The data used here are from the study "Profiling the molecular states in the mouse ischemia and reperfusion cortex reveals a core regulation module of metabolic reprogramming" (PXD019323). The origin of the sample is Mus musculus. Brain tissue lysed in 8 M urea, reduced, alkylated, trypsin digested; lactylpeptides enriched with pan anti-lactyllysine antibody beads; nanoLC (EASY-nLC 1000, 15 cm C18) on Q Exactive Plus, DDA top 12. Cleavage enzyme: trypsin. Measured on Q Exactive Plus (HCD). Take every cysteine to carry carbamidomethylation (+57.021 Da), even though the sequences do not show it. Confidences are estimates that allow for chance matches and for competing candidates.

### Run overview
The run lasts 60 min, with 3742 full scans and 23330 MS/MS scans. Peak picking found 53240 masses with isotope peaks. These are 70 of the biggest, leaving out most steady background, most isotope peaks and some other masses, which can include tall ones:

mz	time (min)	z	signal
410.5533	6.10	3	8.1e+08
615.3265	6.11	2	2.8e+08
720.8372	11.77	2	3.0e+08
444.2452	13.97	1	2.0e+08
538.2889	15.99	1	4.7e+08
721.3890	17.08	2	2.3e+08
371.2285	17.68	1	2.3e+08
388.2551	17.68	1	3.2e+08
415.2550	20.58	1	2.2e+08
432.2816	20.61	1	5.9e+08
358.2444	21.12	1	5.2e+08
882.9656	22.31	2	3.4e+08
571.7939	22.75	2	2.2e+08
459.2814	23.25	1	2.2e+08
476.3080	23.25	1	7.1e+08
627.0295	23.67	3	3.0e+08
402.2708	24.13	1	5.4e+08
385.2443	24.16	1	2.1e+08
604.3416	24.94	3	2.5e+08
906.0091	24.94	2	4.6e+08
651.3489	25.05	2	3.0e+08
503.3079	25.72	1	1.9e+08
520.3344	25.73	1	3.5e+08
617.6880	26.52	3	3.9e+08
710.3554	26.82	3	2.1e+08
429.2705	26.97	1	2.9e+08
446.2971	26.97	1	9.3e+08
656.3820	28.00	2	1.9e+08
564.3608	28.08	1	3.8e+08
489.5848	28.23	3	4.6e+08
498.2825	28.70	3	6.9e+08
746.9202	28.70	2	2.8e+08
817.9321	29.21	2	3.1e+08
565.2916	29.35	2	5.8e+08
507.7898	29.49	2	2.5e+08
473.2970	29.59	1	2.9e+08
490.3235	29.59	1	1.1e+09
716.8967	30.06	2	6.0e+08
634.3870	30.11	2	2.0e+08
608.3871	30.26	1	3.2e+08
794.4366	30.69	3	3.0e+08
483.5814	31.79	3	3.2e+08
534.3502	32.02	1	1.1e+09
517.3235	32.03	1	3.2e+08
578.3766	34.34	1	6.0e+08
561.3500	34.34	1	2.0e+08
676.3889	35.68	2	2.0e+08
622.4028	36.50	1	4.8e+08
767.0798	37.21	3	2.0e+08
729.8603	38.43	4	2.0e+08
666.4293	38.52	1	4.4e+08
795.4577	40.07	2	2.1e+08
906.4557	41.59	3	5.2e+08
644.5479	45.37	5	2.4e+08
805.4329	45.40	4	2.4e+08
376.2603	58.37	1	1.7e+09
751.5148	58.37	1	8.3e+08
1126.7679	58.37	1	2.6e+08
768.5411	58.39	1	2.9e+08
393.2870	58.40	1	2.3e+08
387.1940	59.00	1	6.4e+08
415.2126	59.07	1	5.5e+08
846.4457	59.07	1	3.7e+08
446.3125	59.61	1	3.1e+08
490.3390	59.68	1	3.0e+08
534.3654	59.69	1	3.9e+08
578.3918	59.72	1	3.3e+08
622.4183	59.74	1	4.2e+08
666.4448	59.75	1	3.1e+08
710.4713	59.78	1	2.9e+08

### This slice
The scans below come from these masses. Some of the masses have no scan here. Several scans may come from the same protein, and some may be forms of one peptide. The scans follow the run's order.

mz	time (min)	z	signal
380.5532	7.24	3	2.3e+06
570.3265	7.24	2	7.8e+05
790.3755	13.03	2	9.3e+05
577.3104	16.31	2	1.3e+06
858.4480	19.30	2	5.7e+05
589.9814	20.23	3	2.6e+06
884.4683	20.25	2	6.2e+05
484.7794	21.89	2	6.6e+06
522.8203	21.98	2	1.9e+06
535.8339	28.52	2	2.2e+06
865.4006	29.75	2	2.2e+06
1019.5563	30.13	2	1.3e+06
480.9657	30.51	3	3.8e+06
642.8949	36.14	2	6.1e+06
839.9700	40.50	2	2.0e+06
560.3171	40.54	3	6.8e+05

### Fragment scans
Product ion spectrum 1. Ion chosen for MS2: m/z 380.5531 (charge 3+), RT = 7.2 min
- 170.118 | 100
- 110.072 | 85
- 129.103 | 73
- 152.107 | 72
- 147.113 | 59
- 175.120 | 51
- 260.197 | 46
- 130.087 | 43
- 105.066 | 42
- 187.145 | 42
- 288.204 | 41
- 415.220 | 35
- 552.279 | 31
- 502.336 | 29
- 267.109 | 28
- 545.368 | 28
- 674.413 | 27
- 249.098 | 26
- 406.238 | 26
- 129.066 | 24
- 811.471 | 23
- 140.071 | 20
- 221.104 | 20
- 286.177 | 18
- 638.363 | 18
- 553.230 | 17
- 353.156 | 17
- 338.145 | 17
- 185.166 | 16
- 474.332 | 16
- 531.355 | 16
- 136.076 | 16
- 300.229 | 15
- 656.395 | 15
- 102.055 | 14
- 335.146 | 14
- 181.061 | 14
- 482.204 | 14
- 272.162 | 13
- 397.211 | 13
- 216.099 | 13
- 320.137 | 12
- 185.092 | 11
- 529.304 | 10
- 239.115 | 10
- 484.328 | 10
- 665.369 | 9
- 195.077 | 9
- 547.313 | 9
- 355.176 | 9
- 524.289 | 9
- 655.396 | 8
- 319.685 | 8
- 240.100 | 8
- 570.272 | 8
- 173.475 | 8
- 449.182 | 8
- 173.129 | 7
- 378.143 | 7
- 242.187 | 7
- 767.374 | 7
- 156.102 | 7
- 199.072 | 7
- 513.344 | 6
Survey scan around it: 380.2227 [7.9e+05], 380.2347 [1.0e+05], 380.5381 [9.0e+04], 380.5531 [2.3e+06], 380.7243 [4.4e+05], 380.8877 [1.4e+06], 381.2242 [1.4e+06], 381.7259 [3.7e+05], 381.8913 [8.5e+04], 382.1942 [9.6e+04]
Annotation: immonium H 110.072, y1-H2O 129.103, y1 147.113, y2 260.197, y1-NH3 130.087, internal-EAK(hib) 415.220, internal-HEAK(hib) 552.279, y4 545.368, y5 674.413, y6(2+) 406.238, y6 811.471, internal-SQH 353.156, internal-HEA 338.145, y3 474.332, y5-H2O 656.395, immonium E 102.055, internal-SQH-H2O 335.146, internal-SQHE 482.204, internal-EAK(hib)-H2O 397.211, internal-HEA-H2O 320.137, a2 173.129, y2-H2O 242.187
Candidate sequences:
1. ISQHEAK(hib)IK [90%]

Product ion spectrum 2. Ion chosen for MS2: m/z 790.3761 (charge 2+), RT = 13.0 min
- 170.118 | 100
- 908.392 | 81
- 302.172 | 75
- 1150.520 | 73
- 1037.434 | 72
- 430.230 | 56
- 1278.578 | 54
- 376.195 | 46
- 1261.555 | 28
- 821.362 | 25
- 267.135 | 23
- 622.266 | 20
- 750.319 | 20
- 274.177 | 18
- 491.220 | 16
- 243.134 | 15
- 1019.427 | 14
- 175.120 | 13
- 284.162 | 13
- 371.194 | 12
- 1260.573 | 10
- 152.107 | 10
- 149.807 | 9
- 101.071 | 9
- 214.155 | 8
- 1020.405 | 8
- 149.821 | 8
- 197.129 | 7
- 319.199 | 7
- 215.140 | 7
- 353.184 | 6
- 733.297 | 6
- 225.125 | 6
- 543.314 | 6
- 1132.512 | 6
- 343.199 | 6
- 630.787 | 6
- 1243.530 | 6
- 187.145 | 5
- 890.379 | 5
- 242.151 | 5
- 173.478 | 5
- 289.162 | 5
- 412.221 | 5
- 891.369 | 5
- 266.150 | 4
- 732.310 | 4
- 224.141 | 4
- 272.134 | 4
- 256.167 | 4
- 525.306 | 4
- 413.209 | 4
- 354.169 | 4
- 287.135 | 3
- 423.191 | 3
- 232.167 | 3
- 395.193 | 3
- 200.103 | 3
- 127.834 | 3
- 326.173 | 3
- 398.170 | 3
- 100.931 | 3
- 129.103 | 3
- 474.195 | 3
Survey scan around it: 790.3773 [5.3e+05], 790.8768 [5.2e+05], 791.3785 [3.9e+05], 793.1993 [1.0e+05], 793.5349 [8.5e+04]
Annotation: y8 908.392, b2 302.172, y10 1150.520, y9 1037.434, b3 430.230, y11 1278.578, y3 376.195, y11-NH3 1261.555, y7 821.362, y5 622.266, y6 750.319, a2 274.177, y4 491.220, internal-LE 243.134, y9-H2O 1019.427, y1 175.120, b2-H2O 284.162, b6-H2O(2+) 371.194, y11-H2O 1260.573, immonium Q 101.071, internal-QL-CO 214.155, y9-NH3 1020.405, internal-LE-CO 215.140, y6-NH3 733.297, internal-LE-H2O 225.125, b4 543.314, y10-H2O 1132.512, internal-K(hib)Q 343.199, y11-H2O(2+) 630.787, y8-H2O 890.379, internal-QL 242.151, y2 289.162, b3-H2O 412.221, y8-NH3 891.369, y6-H2O 732.310, y2-NH3 272.134, b4-H2O 525.306, b3-NH3 413.209, internal-SAQ 287.135, internal-AQ 200.103, y4-NH3 474.195
Candidate sequences:
1. SK(hib)QLESAQMDSNR [90%]

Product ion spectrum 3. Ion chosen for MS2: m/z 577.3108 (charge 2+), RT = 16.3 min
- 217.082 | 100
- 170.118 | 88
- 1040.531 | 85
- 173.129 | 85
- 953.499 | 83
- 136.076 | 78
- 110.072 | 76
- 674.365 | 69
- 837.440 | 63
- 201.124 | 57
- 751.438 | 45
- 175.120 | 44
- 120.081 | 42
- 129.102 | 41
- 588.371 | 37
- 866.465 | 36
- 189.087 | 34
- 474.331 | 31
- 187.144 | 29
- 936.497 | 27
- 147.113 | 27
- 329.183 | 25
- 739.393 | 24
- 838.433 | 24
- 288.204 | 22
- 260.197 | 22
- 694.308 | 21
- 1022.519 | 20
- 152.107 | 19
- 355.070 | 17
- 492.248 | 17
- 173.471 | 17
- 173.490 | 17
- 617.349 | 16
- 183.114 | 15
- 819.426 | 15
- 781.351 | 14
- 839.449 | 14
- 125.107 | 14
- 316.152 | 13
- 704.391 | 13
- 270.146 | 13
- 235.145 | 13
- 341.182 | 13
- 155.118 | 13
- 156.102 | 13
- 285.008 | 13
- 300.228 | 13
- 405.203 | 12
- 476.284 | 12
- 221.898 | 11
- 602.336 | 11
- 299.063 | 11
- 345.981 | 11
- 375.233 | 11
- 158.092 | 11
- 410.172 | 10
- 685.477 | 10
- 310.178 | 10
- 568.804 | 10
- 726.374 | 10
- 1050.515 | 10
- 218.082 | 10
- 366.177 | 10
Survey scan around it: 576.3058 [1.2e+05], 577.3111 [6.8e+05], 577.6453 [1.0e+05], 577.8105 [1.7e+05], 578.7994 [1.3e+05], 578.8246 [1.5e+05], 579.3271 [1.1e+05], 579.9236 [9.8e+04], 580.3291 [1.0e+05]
Annotation: y8 1040.531, a2 173.129, y7 953.499, immonium Y 136.076, b2 201.124, y5 751.438, y1-H2O 129.102, y4 588.371, y6 866.465, y3 474.331, y1 147.113, y2 260.197, y8-H2O 1022.519, internal-YNK(hib) 492.248, b2-H2O 183.114, b3-H2O 270.146, precursor-NH3(2+) 568.804
Candidate sequences:
1. LSSDYNK(hib)LK [90%]

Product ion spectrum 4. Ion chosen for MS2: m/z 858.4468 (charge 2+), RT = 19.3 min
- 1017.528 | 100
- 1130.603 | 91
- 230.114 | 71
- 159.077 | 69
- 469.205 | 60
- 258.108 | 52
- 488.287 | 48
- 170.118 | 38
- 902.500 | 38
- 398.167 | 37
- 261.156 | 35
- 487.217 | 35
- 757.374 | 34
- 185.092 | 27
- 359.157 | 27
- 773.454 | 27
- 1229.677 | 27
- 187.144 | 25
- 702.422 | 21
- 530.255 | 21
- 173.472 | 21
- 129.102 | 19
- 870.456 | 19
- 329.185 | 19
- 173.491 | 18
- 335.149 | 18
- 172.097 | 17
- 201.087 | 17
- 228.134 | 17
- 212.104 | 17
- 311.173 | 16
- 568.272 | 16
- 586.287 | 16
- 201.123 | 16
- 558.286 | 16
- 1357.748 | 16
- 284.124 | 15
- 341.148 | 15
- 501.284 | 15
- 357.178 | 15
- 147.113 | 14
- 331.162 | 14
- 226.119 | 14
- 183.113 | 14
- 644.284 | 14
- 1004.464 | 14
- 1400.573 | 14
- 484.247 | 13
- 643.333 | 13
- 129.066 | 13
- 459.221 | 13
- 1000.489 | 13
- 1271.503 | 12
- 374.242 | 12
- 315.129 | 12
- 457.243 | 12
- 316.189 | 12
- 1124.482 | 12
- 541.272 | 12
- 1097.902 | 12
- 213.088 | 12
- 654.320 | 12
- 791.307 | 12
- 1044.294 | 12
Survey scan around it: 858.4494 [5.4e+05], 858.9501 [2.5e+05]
Annotation: y8 1017.528, y9 1130.603, b3 230.114, b2 159.077, b6-H2O 469.205, internal-GAE 258.108, y4 488.287, y7 902.500, b5-H2O 398.167, y2 261.156, b6 487.217, b4 359.157, y6 773.454, y10 1229.677, y5 702.422, y1-H2O 129.102, internal-K(hib)N 329.185, internal-AE 201.087, internal-NI 228.134, b3-H2O 212.104, b7-H2O 568.272, b7 586.287, a7 558.286, y12 1357.748, b4-H2O 341.148, internal-EGAV 357.178, y1 147.113, a4 331.162, internal-GA 129.066, a6 459.221, y8-NH3 1000.489, y3 374.242, internal-GAEG 315.129
Candidate sequences:
1. TGAEGAVLDEAK(hib)NINK [90%]

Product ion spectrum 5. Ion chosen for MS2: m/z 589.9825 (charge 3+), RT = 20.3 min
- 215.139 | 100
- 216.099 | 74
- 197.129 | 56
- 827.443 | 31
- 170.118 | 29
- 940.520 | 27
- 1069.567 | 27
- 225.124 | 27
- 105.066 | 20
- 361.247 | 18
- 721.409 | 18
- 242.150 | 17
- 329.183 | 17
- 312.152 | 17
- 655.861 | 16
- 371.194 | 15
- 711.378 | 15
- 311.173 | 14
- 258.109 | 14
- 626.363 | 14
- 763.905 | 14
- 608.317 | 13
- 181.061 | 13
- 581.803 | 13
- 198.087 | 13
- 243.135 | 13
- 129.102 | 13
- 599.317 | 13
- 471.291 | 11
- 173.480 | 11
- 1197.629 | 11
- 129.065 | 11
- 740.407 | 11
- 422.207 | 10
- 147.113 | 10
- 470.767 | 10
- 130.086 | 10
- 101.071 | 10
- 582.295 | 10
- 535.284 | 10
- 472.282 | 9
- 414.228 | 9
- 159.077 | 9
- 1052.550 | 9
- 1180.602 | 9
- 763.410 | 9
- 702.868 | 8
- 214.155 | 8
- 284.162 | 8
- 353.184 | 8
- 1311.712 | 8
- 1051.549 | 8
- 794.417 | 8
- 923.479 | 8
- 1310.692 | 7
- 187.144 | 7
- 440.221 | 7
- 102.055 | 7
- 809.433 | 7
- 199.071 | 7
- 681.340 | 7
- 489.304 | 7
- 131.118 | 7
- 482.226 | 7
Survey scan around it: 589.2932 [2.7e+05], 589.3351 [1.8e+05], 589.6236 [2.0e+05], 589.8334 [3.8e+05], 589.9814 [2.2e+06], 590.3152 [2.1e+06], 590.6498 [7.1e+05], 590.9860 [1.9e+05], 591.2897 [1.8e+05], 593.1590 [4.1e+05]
Annotation: a2 215.139, internal-SQ 216.099, y6 827.443, y7 940.520, y8 1069.567, b2-H2O 225.124, y2 361.247, internal-QL 242.150, internal-LSQ 329.183, b3-H2O 312.152, y10(2+) 655.861, internal-LQE 371.194, y11-NH3(2+) 711.378, internal-LSQ-H2O 311.173, internal-QE 258.109, y4 626.363, y12(2+) M+1 763.905, internal-SQ-H2O 198.087, b2 243.135, y1-H2O 129.102, y9(2+) 599.317, y3-H2O 471.291, y9 1197.629, y5 740.407, y1 147.113, y7(2+) 470.767, y1-NH3 130.086, immonium Q 101.071, y8(2+) 535.284, y3-NH3 472.282, y6(2+) 414.228, y8-NH3 1052.550, y9-NH3 1180.602, y12(2+) 763.410, internal-QL-CO 214.155, internal-LQE-H2O 353.184, y8-H2O 1051.549, b8-H2O 923.479, y10 1310.692, b4-H2O 440.221, a1 102.055, y6-H2O 809.433, y3 489.304
Candidate sequences:
1. ELSQLQELSNHQK(hib)K [90%]

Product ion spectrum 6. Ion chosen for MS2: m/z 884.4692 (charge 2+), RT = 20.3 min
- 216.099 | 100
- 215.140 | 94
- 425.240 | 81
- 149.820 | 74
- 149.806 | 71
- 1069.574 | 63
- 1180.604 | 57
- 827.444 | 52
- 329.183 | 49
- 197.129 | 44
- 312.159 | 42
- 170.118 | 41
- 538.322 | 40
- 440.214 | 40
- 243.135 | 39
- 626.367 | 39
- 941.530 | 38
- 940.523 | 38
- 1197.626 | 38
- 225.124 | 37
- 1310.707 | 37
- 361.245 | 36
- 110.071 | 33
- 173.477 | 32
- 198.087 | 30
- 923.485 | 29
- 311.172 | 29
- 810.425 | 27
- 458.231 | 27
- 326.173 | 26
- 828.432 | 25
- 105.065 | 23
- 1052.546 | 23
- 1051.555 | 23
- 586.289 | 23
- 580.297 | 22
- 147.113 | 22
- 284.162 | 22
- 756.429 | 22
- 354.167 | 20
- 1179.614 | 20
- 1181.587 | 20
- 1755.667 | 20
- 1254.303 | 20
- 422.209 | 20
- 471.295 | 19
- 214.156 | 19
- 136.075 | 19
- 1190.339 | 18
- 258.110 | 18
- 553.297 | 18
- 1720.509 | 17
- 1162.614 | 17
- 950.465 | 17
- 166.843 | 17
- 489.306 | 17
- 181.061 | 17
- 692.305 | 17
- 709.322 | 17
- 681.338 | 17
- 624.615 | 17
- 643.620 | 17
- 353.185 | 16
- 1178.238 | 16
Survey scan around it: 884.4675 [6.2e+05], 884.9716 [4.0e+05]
Same neutral mass as scan 5, in a different charge state and at about the same time. Recurring here: scan 5's y2, y3, y4, y6, y7, y8, y9 and y10.
Annotation: internal-SQ 216.099, a2 215.140, y8 1069.574, y9-NH3 1180.604, y6 827.444, internal-LSQ 329.183, b3-H2O 312.159, b4-H2O 440.214, b2 243.135, y4 626.367, y7 M+1 941.530, y7 940.523, y9 1197.626, b2-H2O 225.124, y10 1310.707, y2 361.245, immonium H 110.071, internal-SQ-H2O 198.087, b8-H2O 923.485, internal-LSQ-H2O 311.172, y6-NH3 810.425, b4 458.231, y8-NH3 1052.546, y8-H2O 1051.555, y1 147.113, y9-H2O 1179.614, y3-H2O 471.295, internal-QE 258.110, b5-H2O 553.297, y3 489.306
Candidate sequences:
1. ELSQLQELSNHQK(hib)K [90%]

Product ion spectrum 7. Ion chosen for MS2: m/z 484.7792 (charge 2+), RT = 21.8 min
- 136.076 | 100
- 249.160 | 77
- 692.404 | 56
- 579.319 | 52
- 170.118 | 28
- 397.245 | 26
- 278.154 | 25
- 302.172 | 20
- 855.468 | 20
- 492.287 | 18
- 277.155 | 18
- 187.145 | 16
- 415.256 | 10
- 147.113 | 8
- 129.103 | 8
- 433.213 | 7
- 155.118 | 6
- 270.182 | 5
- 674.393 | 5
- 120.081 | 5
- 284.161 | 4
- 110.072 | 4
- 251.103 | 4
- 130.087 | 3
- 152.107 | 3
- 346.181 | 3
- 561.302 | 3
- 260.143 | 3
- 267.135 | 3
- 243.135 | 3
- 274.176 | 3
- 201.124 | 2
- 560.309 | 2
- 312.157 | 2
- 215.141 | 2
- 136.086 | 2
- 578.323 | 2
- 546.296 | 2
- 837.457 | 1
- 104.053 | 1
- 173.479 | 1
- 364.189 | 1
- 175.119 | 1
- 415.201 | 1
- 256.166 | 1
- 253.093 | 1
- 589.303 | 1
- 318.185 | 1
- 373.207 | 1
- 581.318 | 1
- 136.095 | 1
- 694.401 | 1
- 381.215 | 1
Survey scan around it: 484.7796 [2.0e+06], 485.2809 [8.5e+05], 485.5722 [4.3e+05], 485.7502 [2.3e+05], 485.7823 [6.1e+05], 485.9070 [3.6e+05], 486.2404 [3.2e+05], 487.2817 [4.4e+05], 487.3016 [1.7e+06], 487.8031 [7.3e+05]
Annotation: immonium Y 136.076, a2 249.160, y5 692.404, y4 579.319, internal-ISK(hib)-H2O 397.245, y2 278.154, internal-SK(hib) 302.172, y6 855.468, y3 492.287, b2 277.155, internal-ISK(hib) 415.256, y1 147.113, y1-H2O 129.103, internal-SK(hib)M 433.213, y5-H2O 674.393, internal-SK(hib)-H2O 284.161, y1-NH3 130.087, internal-K(hib)M 346.181, y2-H2O 260.143, internal-SK(hib)-CO 274.176, internal-IS 201.124, internal-YISK(hib) 578.323, internal-ISK(hib)M 546.296, y6-H2O 837.457, immonium M 104.053, internal-YIS 364.189, internal-SK(hib)M-H2O 415.201, internal-K(hib)M-CO 318.185
Candidate sequences:
1. LYISK(hib)MK [90%]

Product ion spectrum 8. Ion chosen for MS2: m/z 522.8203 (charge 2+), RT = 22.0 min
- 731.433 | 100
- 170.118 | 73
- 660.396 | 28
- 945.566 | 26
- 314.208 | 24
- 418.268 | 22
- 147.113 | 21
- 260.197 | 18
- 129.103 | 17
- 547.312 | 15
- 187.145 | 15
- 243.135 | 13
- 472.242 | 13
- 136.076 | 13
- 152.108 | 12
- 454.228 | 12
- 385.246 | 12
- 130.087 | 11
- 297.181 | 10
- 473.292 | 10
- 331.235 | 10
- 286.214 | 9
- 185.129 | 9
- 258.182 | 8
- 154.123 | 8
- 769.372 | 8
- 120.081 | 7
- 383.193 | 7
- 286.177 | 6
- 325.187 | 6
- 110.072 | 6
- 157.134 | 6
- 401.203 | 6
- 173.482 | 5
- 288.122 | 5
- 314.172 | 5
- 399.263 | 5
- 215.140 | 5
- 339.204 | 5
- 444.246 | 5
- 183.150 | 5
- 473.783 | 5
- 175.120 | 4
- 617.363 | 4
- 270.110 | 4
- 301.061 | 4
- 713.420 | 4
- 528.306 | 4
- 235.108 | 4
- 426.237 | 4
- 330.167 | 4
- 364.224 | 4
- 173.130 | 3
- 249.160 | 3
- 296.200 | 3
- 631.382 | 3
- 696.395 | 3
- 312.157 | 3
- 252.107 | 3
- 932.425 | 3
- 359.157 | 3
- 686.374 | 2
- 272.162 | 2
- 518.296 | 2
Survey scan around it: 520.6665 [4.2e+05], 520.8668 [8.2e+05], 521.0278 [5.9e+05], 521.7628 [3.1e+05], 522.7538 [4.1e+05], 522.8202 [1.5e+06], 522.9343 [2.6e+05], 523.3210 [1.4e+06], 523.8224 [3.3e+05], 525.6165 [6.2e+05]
Annotation: y7 731.433, y6 660.396, y8 945.566, b2 314.208, y4 418.268, y1 147.113, y2 260.197, y1-H2O 129.103, y5 547.312, internal-LE 243.135, b3 385.246, y1-NH3 130.087, b2-NH3 297.181, y8(2+) 473.292, y3 331.235, a2 286.214, internal-AL 185.129, internal-K(hib)A-CO 258.182, internal-K(hib)A 286.177, internal-AL-CO 157.134, internal-ALES 401.203, internal-ESA 288.122, internal-ALE 314.172, internal-K(hib)AL 399.263, internal-LE-CO 215.140, internal-ESA-H2O 270.110, y7-H2O 713.420, internal-K(hib)ALE 528.306, internal-LES 330.167, b2-H2O 296.200, b6-H2O 696.395, internal-LES-H2O 312.157, internal-SAL 272.162
Candidate sequences:
1. VK(hib)ALESALK [90%]

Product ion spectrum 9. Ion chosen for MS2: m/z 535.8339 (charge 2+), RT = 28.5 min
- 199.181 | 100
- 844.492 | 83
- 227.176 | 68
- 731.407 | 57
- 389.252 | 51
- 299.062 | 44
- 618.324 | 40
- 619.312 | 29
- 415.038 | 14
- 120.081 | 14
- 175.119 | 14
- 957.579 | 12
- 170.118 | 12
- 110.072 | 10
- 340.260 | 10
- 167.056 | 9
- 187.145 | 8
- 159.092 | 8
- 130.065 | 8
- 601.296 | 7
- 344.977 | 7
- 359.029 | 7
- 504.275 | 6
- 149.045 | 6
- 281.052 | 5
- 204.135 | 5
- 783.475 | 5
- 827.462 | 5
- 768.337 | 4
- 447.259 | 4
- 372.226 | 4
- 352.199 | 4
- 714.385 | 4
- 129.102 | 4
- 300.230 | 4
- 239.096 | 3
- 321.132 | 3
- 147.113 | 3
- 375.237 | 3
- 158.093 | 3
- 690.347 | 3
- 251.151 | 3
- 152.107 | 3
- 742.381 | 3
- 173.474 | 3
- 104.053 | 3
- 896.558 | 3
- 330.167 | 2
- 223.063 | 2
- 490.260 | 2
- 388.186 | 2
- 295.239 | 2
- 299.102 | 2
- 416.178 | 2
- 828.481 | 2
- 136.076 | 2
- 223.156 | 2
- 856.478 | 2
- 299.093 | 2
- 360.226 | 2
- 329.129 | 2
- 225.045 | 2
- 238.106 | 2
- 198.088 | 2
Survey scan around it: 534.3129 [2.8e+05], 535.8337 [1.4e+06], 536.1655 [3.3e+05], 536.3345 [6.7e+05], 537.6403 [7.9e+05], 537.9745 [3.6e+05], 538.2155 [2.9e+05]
Annotation: a2 199.181, y6 844.492, b2 227.176, y5 731.407, y2 389.252, y4 618.324, y1 175.119, y7 957.579, b3 340.260, y4-NH3 601.296, y3 504.275, y6-NH3 827.462, y2-NH3 372.226, y5-NH3 714.385, y1-NH3 158.093, internal-DK(hib) 330.167
Candidate sequences:
1. LLLLNDK(hib)R [90%]

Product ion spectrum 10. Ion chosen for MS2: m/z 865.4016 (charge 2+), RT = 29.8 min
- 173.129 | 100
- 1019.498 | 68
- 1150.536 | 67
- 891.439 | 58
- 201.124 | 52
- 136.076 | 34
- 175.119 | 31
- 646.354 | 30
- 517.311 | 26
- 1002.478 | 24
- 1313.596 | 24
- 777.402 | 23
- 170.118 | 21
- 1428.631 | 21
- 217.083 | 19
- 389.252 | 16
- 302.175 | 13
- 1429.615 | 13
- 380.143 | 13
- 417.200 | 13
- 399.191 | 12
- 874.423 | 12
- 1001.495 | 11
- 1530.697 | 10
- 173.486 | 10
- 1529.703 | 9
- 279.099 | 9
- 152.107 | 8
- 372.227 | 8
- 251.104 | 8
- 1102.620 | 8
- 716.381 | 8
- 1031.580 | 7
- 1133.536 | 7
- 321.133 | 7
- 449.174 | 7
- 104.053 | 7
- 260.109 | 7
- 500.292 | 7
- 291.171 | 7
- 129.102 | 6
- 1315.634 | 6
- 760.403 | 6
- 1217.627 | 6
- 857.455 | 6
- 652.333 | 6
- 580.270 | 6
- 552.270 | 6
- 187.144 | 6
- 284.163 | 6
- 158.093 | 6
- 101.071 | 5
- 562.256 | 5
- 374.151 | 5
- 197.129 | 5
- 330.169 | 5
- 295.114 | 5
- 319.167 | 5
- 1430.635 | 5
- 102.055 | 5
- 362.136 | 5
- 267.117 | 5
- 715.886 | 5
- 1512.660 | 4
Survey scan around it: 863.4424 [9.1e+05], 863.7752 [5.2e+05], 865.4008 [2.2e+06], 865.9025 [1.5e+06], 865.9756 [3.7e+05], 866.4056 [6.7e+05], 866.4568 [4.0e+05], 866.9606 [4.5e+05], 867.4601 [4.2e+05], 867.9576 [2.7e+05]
Annotation: a2 173.129, y7 1019.498, y8 1150.536, y6 891.439, b2 201.124, immonium Y 136.076, y1 175.119, y4 646.354, y3 517.311, y7-NH3 1002.478, y9 1313.596, y5 777.402, y10 1428.631, internal-TD 217.083, y2 389.252, b3 302.175, b4 417.200, b4-H2O 399.191, y7-H2O 1001.495, internal-DY 279.099, y2-NH3 372.227, internal-DY-CO 251.104, immonium M 104.053, internal-MQ 260.109, b5 580.270, a5 552.270, b3-H2O 284.163, y1-NH3 158.093, immonium Q 101.071, b5-H2O 562.256, internal-MQN 374.151, internal-LTD 330.169, internal-YM 295.114, immonium E 102.055, internal-YM-CO 267.117, y11-NH3 1512.660
Candidate sequences:
1. SLTDYMQNMEQK(hib)R [90%]

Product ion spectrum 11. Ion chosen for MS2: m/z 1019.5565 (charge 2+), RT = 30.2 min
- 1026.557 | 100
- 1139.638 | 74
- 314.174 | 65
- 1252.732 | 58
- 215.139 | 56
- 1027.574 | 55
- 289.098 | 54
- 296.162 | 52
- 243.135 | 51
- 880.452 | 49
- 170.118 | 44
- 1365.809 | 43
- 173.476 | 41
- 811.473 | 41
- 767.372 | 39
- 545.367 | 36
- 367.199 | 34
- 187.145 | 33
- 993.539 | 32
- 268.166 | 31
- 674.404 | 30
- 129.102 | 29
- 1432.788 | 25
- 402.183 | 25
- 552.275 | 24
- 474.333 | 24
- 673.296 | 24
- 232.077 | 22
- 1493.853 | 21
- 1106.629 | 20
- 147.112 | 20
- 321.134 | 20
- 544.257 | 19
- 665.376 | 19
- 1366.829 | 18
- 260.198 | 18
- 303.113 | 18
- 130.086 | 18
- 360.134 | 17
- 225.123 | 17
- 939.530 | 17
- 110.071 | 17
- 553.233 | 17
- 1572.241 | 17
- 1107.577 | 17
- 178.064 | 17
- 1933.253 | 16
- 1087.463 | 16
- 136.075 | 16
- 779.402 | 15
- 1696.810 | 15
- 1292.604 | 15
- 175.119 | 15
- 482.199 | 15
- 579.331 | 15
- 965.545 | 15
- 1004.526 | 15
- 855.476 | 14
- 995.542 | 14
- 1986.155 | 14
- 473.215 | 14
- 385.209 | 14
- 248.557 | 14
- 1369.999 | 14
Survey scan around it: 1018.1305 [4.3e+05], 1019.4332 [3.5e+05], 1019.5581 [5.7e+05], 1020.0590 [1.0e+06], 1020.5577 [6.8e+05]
Against scan 1, this peptide measures about 898.46 Da heavier. Recurring here: scan 1's y1, y2, y3, y4, y5 and y6.
Annotation: y8 1026.557, y9 1139.638, b3 314.174, y10 1252.732, a2 215.139, internal-CQ 289.098, b3-H2O 296.162, b2 243.135, y11 1365.809, y6 811.473, y4 545.367, b4-H2O 367.199, y5 674.404, y1-H2O 129.102, internal-CQL 402.183, internal-HEAK(hib) 552.275, y3 474.333, b6 673.296, internal-AC 232.077, y12 1493.853, y1 147.112, y2 260.198, internal-AAC 303.113, y1-NH3 130.086, internal-ACQ 360.134, b2-H2O 225.123, y7 939.530, immonium H 110.071, internal-SQHE 482.199, b9-NH3 995.542, b4 385.209
Candidate sequences:
1. ELAACQLLISQHEAK(hib)IK [90%]

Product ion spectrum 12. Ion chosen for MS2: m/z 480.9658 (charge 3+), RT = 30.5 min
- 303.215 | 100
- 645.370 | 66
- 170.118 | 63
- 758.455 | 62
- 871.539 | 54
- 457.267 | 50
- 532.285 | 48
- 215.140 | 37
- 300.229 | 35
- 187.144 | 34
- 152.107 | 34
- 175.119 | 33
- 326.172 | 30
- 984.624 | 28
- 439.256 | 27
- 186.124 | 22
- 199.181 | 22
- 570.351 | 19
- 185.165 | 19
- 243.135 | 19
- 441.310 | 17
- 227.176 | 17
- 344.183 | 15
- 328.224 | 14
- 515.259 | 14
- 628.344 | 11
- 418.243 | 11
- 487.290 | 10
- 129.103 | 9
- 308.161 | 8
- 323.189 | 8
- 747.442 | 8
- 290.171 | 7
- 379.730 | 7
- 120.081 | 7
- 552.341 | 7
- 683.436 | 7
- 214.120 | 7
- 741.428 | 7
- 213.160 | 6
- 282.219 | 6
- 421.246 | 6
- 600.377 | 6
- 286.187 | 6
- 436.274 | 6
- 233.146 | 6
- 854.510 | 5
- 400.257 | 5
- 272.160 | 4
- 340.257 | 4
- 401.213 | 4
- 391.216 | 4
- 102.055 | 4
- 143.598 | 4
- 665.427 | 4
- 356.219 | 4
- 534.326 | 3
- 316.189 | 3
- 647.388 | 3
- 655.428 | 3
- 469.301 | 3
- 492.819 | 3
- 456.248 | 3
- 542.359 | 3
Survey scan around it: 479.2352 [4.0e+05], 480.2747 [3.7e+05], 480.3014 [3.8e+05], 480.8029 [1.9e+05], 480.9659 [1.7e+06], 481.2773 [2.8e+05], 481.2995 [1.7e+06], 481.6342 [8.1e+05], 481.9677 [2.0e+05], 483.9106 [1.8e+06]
Annotation: y2 303.215, y5 645.370, y6 758.455, y7 871.539, b3 457.267, y4 532.285, a2 215.140, internal-K(hib)L-CO 300.229, y1 175.119, internal-EK(hib)-H2O 326.172, y8 984.624, b3-H2O 439.256, internal-LL-CO 199.181, b4 570.351, b2 243.135, internal-K(hib)LL 441.310, internal-LL 227.176, internal-EK(hib) 344.183, internal-K(hib)L 328.224, y4-NH3 515.259, y5-NH3 628.344, y3 418.243, y5(2+) 323.189, y6(2+) 379.730, b4-H2O 552.341, b5 683.436, y6-NH3 741.428, y2-NH3 286.187, y7(2+) 436.274, y7-NH3 854.510, y9(3+) 400.257, y3-NH3 401.213, immonium E 102.055, y2-NH3(2+) 143.598, b5-H2O 665.427, internal-EK(hib)-CO 316.189, y8(2+) 492.819, internal-LLND 456.248, a4 542.359
Candidate sequences:
1. LEK(hib)LLLLNDKR [90%]

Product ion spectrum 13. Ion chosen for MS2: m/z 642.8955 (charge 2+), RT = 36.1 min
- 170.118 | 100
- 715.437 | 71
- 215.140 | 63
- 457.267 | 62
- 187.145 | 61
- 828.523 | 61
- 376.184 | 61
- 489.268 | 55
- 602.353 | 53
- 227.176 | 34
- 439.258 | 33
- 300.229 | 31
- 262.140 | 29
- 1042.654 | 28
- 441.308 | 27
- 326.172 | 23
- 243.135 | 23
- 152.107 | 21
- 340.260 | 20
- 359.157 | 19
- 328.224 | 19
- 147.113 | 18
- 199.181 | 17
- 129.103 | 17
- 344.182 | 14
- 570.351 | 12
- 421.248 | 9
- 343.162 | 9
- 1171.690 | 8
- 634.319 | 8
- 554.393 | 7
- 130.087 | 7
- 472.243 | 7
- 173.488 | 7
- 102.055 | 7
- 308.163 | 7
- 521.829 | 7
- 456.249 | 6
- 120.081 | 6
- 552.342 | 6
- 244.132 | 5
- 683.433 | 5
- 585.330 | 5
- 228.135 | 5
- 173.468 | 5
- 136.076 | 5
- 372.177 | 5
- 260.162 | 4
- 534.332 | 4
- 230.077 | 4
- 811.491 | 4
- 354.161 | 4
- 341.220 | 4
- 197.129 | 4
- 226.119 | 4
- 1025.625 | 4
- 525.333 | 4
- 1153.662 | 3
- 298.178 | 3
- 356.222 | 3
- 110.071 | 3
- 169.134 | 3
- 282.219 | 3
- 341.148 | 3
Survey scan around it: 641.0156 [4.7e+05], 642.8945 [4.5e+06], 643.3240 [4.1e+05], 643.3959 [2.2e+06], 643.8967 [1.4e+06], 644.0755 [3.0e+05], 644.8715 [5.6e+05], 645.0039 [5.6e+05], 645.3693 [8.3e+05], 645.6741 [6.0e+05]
Against scan 12, the neutral mass is about 156.10 Da lighter. Shared peaks include scan 12's b2, b3, b4 and b5. Shifted by that mass: that scan's y2 to 147.113 (y1 here), y3 to 262.140 (y2 here), y4 to 376.184 (y3 here), y5 to 489.268 (y4 here), y6 to 602.353 (y5 here).
Annotation: y6 715.437, a2 215.140, b3 457.267, y7 828.523, y3 376.184, y4 489.268, y5 602.353, internal-LL 227.176, b3-H2O 439.258, internal-K(hib)L-CO 300.229, y2 262.140, y8 1042.654, internal-K(hib)LL 441.308, internal-EK(hib)-H2O 326.172, b2 243.135, internal-LLL 340.260, y3-NH3 359.157, internal-K(hib)L 328.224, y1 147.113, internal-LL-CO 199.181, y1-H2O 129.103, internal-EK(hib) 344.182, b4 570.351, internal-LND 343.162, y9 1171.690, internal-K(hib)LLL 554.393, y1-NH3 130.087, y4-NH3 472.243, immonium E 102.055, y8(2+) 521.829, internal-LLND 456.249, b4-H2O 552.342, y2-H2O 244.132, b5 683.433, y5-NH3 585.330, internal-LN 228.135, internal-ND 230.077, y7-NH3 811.491, internal-LLN 341.220, y8-NH3 1025.625
Candidate sequences:
1. LEK(hib)LLLLNDK [90%]

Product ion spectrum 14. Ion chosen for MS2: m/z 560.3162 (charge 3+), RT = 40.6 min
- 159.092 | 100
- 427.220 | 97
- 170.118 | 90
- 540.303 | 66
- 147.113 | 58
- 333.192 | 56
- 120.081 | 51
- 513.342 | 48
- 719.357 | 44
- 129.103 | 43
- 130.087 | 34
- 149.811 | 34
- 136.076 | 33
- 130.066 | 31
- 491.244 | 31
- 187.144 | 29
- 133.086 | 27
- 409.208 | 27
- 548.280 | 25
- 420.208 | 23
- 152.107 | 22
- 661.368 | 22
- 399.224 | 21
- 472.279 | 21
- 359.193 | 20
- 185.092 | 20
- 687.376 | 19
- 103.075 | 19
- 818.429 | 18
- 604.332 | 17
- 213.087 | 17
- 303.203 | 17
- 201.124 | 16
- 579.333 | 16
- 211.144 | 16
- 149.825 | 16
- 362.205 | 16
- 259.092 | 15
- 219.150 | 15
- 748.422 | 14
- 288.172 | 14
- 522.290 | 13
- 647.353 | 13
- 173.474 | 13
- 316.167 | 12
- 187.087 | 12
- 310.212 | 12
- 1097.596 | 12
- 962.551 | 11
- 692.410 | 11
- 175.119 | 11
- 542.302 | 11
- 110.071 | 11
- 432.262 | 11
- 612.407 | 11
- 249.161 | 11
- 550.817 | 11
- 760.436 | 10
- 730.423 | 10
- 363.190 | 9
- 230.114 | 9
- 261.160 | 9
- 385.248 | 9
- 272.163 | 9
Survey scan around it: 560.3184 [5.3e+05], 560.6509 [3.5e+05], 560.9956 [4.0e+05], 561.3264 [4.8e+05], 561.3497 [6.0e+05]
Annotation: y1 147.113, y7 719.357, y1-H2O 129.103, y1-NH3 130.087, immonium Y 136.076, y2-NH3(2+) 130.066, y5 491.244, y4 420.208, internal-VDLA 399.224, b4 472.279, internal-SGK(hib) 359.193, y8 818.429, y6 604.332, b2 201.124, b6 748.422, b6-H2O 730.423, y3 363.190, internal-GK(hib)L 385.248
Candidate sequences:
1. LSGK(hib)LYLVDLAGSEK [90%]

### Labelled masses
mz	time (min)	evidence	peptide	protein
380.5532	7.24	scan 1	ISQHEAK(hib)IK	Kif5c (or a close relative)
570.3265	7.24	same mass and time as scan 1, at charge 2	ISQHEAK(hib)IK	Kif5c (or a close relative)
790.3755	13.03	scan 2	SK(hib)QLESAQMDSNR	Kif5c
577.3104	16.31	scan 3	LSSDYNK(hib)LK	Kif5c
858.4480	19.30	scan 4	TGAEGAVLDEAK(hib)NINK	Kif5c (or a close relative)
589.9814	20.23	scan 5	ELSQLQELSNHQK(hib)K	Kif5c
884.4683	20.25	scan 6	ELSQLQELSNHQK(hib)K	Kif5c
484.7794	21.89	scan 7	LYISK(hib)MK	Kif5c (or a close relative)
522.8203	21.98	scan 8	VK(hib)ALESALK	Kif5c (or a close relative)
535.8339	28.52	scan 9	LLLLNDK(hib)R	Kif5c
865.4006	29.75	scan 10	SLTDYMQNMEQK(hib)R	Kif5c
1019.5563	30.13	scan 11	ELAACQLLISQHEAK(hib)IK	Kif5c
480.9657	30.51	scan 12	LEK(hib)LLLLNDKR	Kif5c
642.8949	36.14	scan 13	LEK(hib)LLLLNDK	Kif5c
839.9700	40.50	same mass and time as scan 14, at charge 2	LSGK(hib)LYLVDLAGSEK	Kif5c (or a close relative)
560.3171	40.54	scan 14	LSGK(hib)LYLVDLAGSEK	Kif5c (or a close relative)

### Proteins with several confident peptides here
- Scans 1, 2, 3, 4, 5, 6, 7, 8, 9, 10, 11, 12, 13 and 14: 13 peptides of Kinesin heavy chain isoform 5C (Kif5c, P28738). These scans cover residues 224-238, 242-257, 531-544, 588-594, 604-616, 624-653, 748-756, 766-776 and 875-883 of its 956 residues. 5 of the peptides could also come from a close relative.